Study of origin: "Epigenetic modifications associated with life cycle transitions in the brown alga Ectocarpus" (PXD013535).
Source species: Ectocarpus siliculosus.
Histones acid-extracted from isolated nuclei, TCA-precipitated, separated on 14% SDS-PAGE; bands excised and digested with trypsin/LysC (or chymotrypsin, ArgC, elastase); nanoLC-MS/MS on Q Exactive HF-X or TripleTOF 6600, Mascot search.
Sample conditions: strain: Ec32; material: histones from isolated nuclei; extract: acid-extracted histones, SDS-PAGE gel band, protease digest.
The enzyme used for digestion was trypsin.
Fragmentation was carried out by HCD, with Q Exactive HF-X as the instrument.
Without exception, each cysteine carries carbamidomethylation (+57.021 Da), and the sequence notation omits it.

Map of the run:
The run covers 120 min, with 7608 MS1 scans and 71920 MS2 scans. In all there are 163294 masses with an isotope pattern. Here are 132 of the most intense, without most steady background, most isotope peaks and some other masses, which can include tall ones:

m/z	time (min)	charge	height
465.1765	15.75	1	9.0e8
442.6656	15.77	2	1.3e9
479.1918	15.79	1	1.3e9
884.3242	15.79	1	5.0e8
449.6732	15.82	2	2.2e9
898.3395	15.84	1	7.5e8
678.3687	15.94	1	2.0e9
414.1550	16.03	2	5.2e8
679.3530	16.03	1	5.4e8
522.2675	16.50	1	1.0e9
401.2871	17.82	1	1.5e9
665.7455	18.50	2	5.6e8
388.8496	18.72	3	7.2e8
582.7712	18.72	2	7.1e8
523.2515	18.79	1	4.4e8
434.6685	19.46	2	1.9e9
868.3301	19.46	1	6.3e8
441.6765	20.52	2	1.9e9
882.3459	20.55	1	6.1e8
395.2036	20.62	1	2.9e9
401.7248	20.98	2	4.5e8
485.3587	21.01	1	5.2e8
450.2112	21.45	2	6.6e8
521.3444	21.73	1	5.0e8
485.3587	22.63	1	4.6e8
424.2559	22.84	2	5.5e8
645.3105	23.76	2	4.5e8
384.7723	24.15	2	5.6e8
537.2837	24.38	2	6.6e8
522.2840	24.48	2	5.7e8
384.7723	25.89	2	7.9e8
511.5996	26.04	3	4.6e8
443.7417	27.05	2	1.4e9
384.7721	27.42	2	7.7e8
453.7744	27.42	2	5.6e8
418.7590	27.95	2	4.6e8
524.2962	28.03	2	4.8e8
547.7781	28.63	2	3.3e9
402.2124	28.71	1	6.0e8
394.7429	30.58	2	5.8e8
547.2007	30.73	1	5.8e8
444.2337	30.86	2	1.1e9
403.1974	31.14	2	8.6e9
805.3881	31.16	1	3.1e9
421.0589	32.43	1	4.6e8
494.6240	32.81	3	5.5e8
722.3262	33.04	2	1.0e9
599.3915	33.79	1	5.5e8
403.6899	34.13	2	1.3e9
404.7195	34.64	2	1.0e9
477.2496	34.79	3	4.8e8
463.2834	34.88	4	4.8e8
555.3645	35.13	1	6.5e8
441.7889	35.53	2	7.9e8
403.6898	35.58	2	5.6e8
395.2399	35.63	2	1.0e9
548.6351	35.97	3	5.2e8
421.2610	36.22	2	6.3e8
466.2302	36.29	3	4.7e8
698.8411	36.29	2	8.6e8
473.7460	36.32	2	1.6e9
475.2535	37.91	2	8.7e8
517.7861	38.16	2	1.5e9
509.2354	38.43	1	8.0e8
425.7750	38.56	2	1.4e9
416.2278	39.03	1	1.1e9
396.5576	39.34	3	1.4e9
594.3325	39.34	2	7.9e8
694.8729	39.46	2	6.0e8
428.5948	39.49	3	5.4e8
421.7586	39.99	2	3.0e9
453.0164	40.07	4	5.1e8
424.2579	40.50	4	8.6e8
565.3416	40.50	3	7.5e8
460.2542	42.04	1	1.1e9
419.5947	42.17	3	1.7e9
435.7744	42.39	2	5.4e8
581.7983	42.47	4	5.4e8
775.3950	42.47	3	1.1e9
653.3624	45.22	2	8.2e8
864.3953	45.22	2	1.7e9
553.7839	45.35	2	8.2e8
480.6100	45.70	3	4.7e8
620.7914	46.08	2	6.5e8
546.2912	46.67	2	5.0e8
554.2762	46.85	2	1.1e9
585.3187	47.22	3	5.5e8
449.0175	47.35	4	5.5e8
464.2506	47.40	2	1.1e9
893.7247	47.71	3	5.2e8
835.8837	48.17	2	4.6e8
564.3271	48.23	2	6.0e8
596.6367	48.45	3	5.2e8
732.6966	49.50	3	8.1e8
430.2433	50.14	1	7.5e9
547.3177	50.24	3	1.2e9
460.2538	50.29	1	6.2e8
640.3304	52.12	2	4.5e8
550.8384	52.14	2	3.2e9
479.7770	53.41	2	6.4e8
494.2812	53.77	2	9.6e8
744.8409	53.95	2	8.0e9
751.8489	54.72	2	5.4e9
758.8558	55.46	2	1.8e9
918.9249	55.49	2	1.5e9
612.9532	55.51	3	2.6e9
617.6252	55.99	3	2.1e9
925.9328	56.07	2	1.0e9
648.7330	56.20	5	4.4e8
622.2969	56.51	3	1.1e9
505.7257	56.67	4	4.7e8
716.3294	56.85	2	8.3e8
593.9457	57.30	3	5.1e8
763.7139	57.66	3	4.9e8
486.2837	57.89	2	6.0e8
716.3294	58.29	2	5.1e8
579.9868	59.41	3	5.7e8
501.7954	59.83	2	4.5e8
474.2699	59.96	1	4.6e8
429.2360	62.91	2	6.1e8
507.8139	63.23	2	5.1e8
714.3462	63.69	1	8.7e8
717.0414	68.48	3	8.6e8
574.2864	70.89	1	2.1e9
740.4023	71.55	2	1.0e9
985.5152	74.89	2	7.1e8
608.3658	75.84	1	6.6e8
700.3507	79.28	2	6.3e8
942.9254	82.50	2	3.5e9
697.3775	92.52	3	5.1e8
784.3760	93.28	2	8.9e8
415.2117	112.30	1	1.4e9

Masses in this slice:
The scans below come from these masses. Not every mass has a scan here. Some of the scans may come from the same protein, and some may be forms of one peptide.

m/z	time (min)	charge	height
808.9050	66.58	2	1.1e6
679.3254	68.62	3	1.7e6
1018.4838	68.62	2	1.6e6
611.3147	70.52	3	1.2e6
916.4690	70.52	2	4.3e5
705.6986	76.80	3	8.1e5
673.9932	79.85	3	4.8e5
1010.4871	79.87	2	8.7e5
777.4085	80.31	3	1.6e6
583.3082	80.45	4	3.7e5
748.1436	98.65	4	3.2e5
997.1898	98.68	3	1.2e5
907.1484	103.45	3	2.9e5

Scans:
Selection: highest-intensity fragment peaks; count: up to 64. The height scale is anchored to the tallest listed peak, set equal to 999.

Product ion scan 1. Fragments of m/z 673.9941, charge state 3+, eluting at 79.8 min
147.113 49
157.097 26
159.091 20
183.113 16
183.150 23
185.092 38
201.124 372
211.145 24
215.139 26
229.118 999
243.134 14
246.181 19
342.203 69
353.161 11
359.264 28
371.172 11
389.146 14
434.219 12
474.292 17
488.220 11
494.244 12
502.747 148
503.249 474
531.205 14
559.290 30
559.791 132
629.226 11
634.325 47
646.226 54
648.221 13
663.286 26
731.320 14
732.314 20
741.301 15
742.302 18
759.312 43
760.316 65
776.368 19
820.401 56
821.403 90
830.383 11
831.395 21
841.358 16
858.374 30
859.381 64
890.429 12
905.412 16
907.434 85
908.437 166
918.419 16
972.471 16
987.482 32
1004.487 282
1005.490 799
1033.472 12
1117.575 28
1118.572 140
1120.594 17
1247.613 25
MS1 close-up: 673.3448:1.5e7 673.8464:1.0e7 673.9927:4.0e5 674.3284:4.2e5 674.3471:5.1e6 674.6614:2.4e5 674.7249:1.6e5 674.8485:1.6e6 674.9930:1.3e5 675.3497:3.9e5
Annotated peaks: 183.113 = b2-H2O, 201.124 = b2, 434.219 = y4, 663.286 = y6, 776.368 = y7, 905.412 = y8, 987.482 = b10, 1033.472 = y9
Rank 1: LSSSAAVEIEQELNDMGAR, probability 0.90
From: Uncharacterized protein (Esi_0211_0025, D7FR78)
Probable second peptide in the scan: VELPSWCDLVK (2+), giving 147.113 = y1, 229.118 = b2, 246.181 = y2, 342.203 = b3, 359.264 = y3, 474.292 = y4, 634.325 = y5, 820.401 = y6, 907.434 = y7, 1004.487 = y8, 1117.575 = y9

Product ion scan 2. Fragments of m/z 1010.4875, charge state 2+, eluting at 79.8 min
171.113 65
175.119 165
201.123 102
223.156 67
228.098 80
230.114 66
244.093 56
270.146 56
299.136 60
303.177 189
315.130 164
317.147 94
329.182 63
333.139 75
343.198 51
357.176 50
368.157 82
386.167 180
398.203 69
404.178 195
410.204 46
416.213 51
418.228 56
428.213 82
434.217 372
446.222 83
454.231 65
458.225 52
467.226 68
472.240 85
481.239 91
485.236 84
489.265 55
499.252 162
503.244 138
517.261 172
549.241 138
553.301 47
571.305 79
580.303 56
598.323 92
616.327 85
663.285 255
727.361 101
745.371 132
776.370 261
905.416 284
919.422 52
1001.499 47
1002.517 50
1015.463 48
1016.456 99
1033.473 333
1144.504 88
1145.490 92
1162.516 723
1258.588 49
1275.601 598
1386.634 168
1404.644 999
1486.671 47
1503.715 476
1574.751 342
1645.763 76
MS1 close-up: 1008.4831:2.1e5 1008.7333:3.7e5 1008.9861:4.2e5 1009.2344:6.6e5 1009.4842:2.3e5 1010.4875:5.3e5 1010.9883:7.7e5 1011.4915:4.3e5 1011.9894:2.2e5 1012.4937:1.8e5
Same neutral mass as scan 1, at another charge and at about the same time. Shared peaks include that scan's b2, y4, y6, y7, y8 and y9.
Annotated peaks: 171.113 = int(AV), 175.119 = y1, 201.123 = b2, 230.114 = int(SAA), 270.146 = b3-H2O, 303.177 = y3, 317.147 = int(SSAA), 329.182 = int(SAAV), 333.139 = int(SSSA), 357.176 = b4-H2O, 418.228 = a5, 428.213 = b5-H2O, 434.217 = y4, 446.222 = b5, 485.236 = int(QELN), 489.265 = a6, 499.252 = b6-H2O, 517.261 = b6, 549.241 = y5, 598.323 = b7-H2O, 616.327 = b7, 663.285 = y6, 727.361 = b8-H2O, 745.371 = b8, 776.370 = y7, 905.416 = y8, 1015.463 = y9-H2O, 1016.456 = y9-NH3, 1033.473 = y9, 1144.504 = y10-H2O, 1145.490 = y10-NH3, 1162.516 = y10, 1258.588 = y11-NH3, 1275.601 = y11, 1386.634 = y12-H2O, 1404.644 = y12, 1486.671 = y13-NH3, 1503.715 = y13, 1574.751 = y14, 1645.763 = y15
Rank 1: LSSSAAVEIEQELNDMGAR, probability 0.99
From: Uncharacterized protein (Esi_0211_0025, D7FR78)

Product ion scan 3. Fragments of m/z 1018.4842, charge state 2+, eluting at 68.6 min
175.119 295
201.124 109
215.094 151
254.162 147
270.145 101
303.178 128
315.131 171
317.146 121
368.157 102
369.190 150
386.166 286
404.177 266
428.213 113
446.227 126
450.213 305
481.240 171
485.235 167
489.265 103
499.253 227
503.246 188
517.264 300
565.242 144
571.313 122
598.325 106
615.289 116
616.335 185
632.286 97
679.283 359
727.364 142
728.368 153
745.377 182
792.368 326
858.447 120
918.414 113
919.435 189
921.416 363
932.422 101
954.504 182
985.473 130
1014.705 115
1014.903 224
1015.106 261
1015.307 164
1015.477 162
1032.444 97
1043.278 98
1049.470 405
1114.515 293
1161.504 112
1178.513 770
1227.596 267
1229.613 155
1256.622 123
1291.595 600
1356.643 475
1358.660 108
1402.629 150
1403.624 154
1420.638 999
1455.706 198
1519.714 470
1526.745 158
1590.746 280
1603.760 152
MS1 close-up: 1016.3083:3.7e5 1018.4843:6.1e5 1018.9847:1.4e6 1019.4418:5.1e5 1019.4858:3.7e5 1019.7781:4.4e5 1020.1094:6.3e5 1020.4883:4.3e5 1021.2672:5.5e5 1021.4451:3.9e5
Against scan 1, the neutral mass is about 15.99 Da heavier. Recurring here: that scan's b2. Moved by the same mass: that scan's y4 to 450.213, y6 to 679.283, y7 to 792.368, y8 to 921.416, y9 to 1049.470.
Annotated peaks: 175.119 = y1, 201.124 = b2, 270.145 = b3-H2O, 303.178 = y3, 317.146 = int(SSAA), 428.213 = b5-H2O, 446.227 = b5, 450.213 = y4, 485.235 = int(QELN), 489.265 = a6, 499.253 = b6-H2O, 517.264 = b6, 565.242 = y5, 598.325 = b7-H2O, 615.289 = y6-CH4SO, 616.335 = b7, 679.283 = y6, 727.364 = b8-H2O, 728.368 = y7-CH4SO, 745.377 = b8, 792.368 = y7, 858.447 = b9, 921.416 = y8, 985.473 = y9-CH4SO, 1032.444 = y9-NH3, 1049.470 = y9, 1114.515 = y10-CH4SO, 1178.513 = y10, 1227.596 = y11-CH4SO, 1291.595 = y11, 1356.643 = y12-CH4SO, 1402.629 = y12-H2O, 1403.624 = y12-NH3, 1420.638 = y12, 1455.706 = y13-CH4SO, 1519.714 = y13, 1526.745 = y14-CH4SO, 1590.746 = y14
Rank 1: LSSSAAVEIEQELNDM(ox)GAR, probability 0.99
From: Uncharacterized protein (Esi_0211_0025, D7FR78)

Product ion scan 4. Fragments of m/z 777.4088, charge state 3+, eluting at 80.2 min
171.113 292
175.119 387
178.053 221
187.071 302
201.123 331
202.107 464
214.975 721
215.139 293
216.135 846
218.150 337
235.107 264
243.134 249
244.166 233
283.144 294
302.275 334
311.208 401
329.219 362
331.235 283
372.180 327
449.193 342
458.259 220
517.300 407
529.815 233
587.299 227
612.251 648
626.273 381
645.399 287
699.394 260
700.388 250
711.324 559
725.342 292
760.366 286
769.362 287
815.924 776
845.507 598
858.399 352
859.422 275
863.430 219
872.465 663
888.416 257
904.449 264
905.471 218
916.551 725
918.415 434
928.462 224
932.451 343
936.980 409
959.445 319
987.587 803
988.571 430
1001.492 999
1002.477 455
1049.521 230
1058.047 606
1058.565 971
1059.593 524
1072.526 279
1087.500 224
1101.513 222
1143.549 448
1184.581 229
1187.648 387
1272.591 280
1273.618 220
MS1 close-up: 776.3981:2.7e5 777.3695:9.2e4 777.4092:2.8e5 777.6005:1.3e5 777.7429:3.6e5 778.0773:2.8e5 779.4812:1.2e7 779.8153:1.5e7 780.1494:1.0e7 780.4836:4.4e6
Annotated peaks: 171.113 = int(LG), 187.071 = int(GE), 201.123 = y2-NH3, 215.139 = int(LE-CO), 216.135 = b2, 218.150 = y2, 243.134 = int(LE), 311.208 = b3-H2O, 329.219 = b3, 331.235 = y3, 372.180 = int(LEE), 458.259 = b4, 517.300 = y5, 529.815 = y11 2+, 587.299 = b5, 645.399 = y6, 700.388 = b6, 815.924 = y17 2+, 845.507 = y8, 872.465 = y18 2+, 916.551 = y9, 928.462 = y19-NH3 2+, 936.980 = y19 2+, 987.587 = y10, 1001.492 = b9, 1049.521 = y21-NH3 2+, 1058.047 = y21 2+, 1072.526 = b10, 1143.549 = b11, 1187.648 = y12, 1272.591 = b12
Rank 1: SKLEELGEDAAEAAASLKADLAK, probability 0.99
From: Uncharacterized protein (Esi_0211_0025, D7FR78)

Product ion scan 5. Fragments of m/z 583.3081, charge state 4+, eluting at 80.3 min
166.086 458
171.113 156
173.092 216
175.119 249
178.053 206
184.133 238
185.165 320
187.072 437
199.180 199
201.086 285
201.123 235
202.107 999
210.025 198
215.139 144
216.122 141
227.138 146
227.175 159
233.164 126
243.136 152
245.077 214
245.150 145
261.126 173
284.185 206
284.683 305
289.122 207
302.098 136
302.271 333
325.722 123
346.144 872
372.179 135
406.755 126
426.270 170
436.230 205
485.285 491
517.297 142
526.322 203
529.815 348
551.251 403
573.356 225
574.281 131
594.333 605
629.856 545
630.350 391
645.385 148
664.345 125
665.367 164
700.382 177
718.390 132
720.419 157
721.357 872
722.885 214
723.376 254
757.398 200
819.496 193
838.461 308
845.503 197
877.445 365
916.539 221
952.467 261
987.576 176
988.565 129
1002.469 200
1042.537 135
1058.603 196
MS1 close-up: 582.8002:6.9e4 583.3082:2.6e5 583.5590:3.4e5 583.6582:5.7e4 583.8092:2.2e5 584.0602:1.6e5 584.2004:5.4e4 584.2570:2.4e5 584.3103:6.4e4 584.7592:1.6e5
The same neutral mass as scan 4, at another charge and at about the same time. Shared peaks include that scan's b6, y5, y6, y8, y9, y10 and y11 2+.
Annotated peaks: 201.123 = y2-NH3, 302.098 = int(GED), 485.285 = y10-H2O 2+, 517.297 = y5, 529.815 = y11 2+, 594.333 = y12 2+, 629.856 = y13 2+, 645.385 = y6, 665.367 = y14 2+, 700.382 = b6, 722.885 = y15 2+, 757.398 = b7, 845.503 = y8, 916.539 = y9, 987.576 = y10, 1058.603 = y11
Rank 1: SKLEELGEDAAEAAASLKADLAK, probability 0.99
From: Uncharacterized protein (Esi_0211_0025, D7FR78)

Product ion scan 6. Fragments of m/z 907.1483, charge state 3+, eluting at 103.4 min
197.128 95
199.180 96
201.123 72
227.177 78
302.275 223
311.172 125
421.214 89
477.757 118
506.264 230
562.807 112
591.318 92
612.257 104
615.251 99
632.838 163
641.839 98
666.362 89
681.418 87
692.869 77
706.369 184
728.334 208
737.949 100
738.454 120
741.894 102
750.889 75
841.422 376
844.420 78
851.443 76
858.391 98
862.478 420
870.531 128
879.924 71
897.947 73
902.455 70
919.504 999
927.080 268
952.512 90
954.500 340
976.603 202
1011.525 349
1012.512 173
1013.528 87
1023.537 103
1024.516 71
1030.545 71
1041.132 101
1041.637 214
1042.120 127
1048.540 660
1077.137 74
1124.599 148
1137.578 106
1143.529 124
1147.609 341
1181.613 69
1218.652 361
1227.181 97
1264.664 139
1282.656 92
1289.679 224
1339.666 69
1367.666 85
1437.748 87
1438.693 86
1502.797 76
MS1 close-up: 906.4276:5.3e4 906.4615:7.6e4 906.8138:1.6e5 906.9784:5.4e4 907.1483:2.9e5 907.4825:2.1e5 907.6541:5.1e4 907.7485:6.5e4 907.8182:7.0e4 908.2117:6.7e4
Annotated peaks: 197.128 = int(PV), 199.180 = int(LL-CO), 227.177 = int(LL), 311.172 = int(PVN), 421.214 = b8 2+, 477.757 = b9 2+, 506.264 = b10 2+, 562.807 = b11 2+, 591.318 = b12 2+, 615.251 = b6, 632.838 = b13-H2O 2+, 641.839 = b13 2+, 666.362 = y5, 706.369 = b14-H2O 2+, 728.334 = b7, 741.894 = b15-H2O 2+, 750.889 = b15 2+, 841.422 = b8, 862.478 = y7, 919.504 = y8, 954.500 = b9, 1011.525 = b10, 1030.545 = y9-H2O, 1048.540 = y9, 1124.599 = b11, 1147.609 = y10, 1181.613 = b12, 1218.652 = y11, 1264.664 = b13-H2O, 1282.656 = b13, 1289.679 = y12
Rank 1: HYDAGALLLGLGTFAAVEGPVNTYLR via the M+1 peak, probability 0.99
From: Uncharacterized protein (Esi_0211_0025, D7FR78)

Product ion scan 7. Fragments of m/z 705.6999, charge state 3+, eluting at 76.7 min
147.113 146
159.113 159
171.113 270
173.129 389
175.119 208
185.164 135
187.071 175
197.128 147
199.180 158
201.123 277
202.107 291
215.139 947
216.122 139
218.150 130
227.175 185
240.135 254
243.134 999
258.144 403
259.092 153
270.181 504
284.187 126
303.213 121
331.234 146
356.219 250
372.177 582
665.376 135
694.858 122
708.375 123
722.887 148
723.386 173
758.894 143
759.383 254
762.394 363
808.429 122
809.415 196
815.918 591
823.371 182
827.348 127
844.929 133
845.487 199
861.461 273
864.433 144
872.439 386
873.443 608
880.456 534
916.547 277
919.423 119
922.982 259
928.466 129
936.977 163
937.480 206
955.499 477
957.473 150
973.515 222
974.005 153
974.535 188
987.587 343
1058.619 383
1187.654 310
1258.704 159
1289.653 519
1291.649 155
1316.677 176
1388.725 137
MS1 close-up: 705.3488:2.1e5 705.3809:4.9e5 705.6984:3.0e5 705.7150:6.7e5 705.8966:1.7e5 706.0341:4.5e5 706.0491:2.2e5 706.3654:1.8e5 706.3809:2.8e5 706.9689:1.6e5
Against scan 5, this peptide measures about 215.13 Da lighter. Recurring here: scan 5's y9, y10, y11, y14 2+ and y15 2+.
Annotated peaks: 147.113 = y1, 201.123 = y2-NH3, 215.139 = a2, 218.150 = y2, 243.134 = b2, 331.234 = y3, 372.177 = b3, 665.376 = y14 2+, 722.887 = y15 2+, 723.386 = y15 2+ 13C, 815.918 = y17 2+, 916.547 = y9, 928.466 = y19-NH3 2+, 936.977 = y19 2+, 937.480 = y19 2+ 13C, 987.587 = y10, 1058.619 = y11, 1187.654 = y12, 1258.704 = y13
Rank 1: LEELGEDAAEAAASLKADLAK, probability 0.99
From: Uncharacterized protein (Esi_0211_0025, D7FR78)

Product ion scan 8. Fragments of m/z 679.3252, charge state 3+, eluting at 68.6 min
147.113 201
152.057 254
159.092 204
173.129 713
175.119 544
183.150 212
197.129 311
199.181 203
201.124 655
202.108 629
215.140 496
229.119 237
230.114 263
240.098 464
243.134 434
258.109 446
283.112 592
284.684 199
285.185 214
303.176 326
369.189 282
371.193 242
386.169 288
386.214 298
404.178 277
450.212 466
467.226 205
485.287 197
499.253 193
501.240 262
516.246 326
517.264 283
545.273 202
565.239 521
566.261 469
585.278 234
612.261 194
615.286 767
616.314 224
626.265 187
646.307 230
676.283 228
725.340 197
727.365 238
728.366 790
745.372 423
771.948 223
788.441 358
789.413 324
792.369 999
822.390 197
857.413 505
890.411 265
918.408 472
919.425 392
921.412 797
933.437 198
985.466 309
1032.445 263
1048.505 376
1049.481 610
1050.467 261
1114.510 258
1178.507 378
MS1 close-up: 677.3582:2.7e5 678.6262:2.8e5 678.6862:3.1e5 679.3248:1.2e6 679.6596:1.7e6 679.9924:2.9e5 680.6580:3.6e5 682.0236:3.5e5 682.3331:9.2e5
Same neutral mass as scan 3, in a different charge state and at about the same time. Shared peaks include scan 3's y1, y3, y4, y5, y7, y8, y9 and y10.
Annotated peaks: 173.129 = a2, 175.119 = y1, 201.124 = b2, 230.114 = int(SAA), 303.176 = y3, 371.193 = int(IEQ), 386.214 = y4-CH4SO, 450.212 = y4, 499.253 = b6-H2O, 501.240 = y5-CH4SO, 517.264 = b6, 565.239 = y5, 615.286 = y6-CH4SO, 646.307 = y11 2+, 727.365 = b8-H2O, 728.366 = y7-CH4SO, 745.372 = b8, 792.369 = y7, 822.390 = y15-H2O 2+, 857.413 = y8-CH4SO, 918.408 = y17 2+, 921.412 = y8, 985.466 = y9-CH4SO, 1032.445 = y9-NH3, 1049.481 = y9, 1114.510 = y10-CH4SO, 1178.507 = y10
Rank 1: LSSSAAVEIEQELNDM(ox)GAR, probability 0.99
From: Uncharacterized protein (Esi_0211_0025, D7FR78)

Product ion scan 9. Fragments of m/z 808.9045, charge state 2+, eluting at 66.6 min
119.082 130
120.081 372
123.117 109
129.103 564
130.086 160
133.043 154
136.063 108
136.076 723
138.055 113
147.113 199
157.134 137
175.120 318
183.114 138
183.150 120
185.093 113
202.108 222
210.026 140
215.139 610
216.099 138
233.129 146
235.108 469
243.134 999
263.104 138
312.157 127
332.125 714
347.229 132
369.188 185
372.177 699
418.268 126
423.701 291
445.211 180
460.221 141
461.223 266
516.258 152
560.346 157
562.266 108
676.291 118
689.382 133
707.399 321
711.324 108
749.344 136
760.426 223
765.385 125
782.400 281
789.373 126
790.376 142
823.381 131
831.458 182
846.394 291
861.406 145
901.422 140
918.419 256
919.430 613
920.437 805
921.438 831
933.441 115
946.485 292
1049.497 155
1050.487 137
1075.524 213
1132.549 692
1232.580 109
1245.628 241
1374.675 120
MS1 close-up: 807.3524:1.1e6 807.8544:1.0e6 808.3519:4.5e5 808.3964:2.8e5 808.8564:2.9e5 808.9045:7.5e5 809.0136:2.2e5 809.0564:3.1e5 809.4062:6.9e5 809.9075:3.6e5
Against scan 7, this peptide measures about 498.28 Da lighter. The peaks in common include scan 7's b2, b3 and y1. Moved by the same mass: that scan's y9 to 418.268 (y4 here), y11 to 560.346 (y6 here), y12 to 689.382 (y7 here), y13 to 760.426 (y8 here).
Annotated peaks: 129.103 = y1-H2O, 130.086 = y1-NH3, 147.113 = y1, 215.139 = a2, 243.134 = b2, 347.229 = y3, 372.177 = b3, 418.268 = y4, 560.346 = y6, 689.382 = y7, 760.426 = y8, 831.458 = y9, 946.485 = y10, 1075.524 = y11, 1132.549 = y12, 1245.628 = y13, 1374.675 = y14
Rank 1: LEELGEDAAEAAASLK, probability 0.99
From: Uncharacterized protein (Esi_0211_0025, D7FR78)

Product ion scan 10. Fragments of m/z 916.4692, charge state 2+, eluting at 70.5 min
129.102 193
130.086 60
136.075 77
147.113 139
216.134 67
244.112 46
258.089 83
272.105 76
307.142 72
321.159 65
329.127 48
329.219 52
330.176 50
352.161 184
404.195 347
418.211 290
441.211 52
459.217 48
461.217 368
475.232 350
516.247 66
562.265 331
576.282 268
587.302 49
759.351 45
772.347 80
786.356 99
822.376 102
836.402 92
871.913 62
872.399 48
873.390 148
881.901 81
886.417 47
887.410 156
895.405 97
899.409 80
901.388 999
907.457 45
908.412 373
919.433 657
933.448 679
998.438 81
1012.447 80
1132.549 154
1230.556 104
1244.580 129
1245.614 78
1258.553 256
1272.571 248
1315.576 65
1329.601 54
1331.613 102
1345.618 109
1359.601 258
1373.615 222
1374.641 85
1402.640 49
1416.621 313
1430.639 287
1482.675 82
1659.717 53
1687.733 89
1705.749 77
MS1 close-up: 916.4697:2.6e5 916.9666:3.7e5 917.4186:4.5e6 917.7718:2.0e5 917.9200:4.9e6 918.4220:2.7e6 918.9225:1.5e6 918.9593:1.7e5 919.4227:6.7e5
Compared with scan 9, this peptide measures about 215.13 Da heavier. Shared peaks include that scan's y1, y12 and y13. Shifted by that mass: that scan's b3 to 587.302 (b5 here).
Annotated peaks: 129.102 = y1-H2O, 130.086 = y1-NH3, 147.113 = y1, 216.134 = b2, 329.219 = b3, 587.302 = b5, 907.457 = prec-H2O 2+, 1132.549 = y12, 1245.614 = y13
Rank 1: SKLEELGEDAAEAAASLK, probability 0.90
From: Uncharacterized protein (Esi_0211_0025, D7FR78)

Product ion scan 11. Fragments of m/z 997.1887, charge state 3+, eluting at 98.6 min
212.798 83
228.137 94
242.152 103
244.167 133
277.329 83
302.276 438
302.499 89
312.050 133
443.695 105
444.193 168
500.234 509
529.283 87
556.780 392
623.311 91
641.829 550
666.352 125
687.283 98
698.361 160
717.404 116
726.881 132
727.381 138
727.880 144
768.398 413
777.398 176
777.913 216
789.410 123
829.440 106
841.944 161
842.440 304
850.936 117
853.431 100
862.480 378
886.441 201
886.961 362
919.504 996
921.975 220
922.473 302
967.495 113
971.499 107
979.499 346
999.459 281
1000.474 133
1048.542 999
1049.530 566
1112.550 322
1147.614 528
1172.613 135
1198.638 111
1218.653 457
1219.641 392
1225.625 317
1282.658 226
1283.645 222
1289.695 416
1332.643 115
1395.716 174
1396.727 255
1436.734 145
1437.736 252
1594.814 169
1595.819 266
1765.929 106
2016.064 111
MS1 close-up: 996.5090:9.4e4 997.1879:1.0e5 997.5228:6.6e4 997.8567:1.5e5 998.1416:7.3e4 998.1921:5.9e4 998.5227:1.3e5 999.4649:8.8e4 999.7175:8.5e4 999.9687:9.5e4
Annotated peaks: 443.695 = b8 2+, 500.234 = b9 2+, 556.780 = b10 2+, 641.829 = b12 2+, 666.352 = y5, 687.283 = b5, 698.361 = b13 2+, 726.881 = b14 2+, 727.381 = b14 2+ 13C, 727.880 = b14 2+ 13C2, 768.398 = b15-H2O 2+, 777.398 = b15 2+, 789.410 = y15-NH3 2+, 841.944 = b16-H2O 2+, 842.440 = b16-NH3 2+, 850.936 = b16 2+, 862.480 = y7, 919.504 = y8, 921.975 = b18 2+, 922.473 = b18 2+ 13C, 971.499 = b19 2+, 999.459 = b9, 1048.542 = y9, 1112.550 = b10, 1147.614 = y10, 1218.653 = y11, 1219.641 = b24 2+, 1225.625 = b11, 1282.658 = b12, 1289.695 = y12, 1395.716 = b13, 1396.727 = b13 13C, 1436.734 = y13, 1437.736 = y13 13C, 1594.814 = y15, 1595.819 = y15 13C
Rank 1: DRHYDAGALLLGLGTFAAVEGPVNTYLR, probability 0.99
From: Uncharacterized protein (Esi_0211_0025, D7FR78)

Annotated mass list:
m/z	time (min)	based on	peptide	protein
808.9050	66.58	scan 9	LEELGEDAAEAAASLK	Uncharacterized protein (D7FR78)
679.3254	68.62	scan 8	LSSSAAVEIEQELNDM(ox)GAR	Uncharacterized protein (D7FR78)
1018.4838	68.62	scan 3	LSSSAAVEIEQELNDM(ox)GAR	Uncharacterized protein (D7FR78)
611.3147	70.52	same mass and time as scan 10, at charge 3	SKLEELGEDAAEAAASLK	Uncharacterized protein (D7FR78)
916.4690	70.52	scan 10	SKLEELGEDAAEAAASLK	Uncharacterized protein (D7FR78)
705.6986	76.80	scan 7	LEELGEDAAEAAASLKADLAK	Uncharacterized protein (D7FR78)
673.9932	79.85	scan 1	LSSSAAVEIEQELNDMGAR	Uncharacterized protein (D7FR78)
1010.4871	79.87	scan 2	LSSSAAVEIEQELNDMGAR	Uncharacterized protein (D7FR78)
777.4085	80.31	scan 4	SKLEELGEDAAEAAASLKADLAK	Uncharacterized protein (D7FR78)
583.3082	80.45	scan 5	SKLEELGEDAAEAAASLKADLAK	Uncharacterized protein (D7FR78)
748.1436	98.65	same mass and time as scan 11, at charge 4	DRHYDAGALLLGLGTFAAVEGPVNTYLR	Uncharacterized protein (D7FR78)
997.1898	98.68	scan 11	DRHYDAGALLLGLGTFAAVEGPVNTYLR	Uncharacterized protein (D7FR78)
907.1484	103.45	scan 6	HYDAGALLLGLGTFAAVEGPVNTYLR via the M+1 peak	Uncharacterized protein (D7FR78)

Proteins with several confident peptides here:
- Scans 1, 2, 3, 4, 5, 6, 7, 8, 9, 10 and 11: 7 peptides of Uncharacterized protein (Esi_0211_0025, D7FR78). These scans cover residues 170-211 and 222-249 of its 322 residues.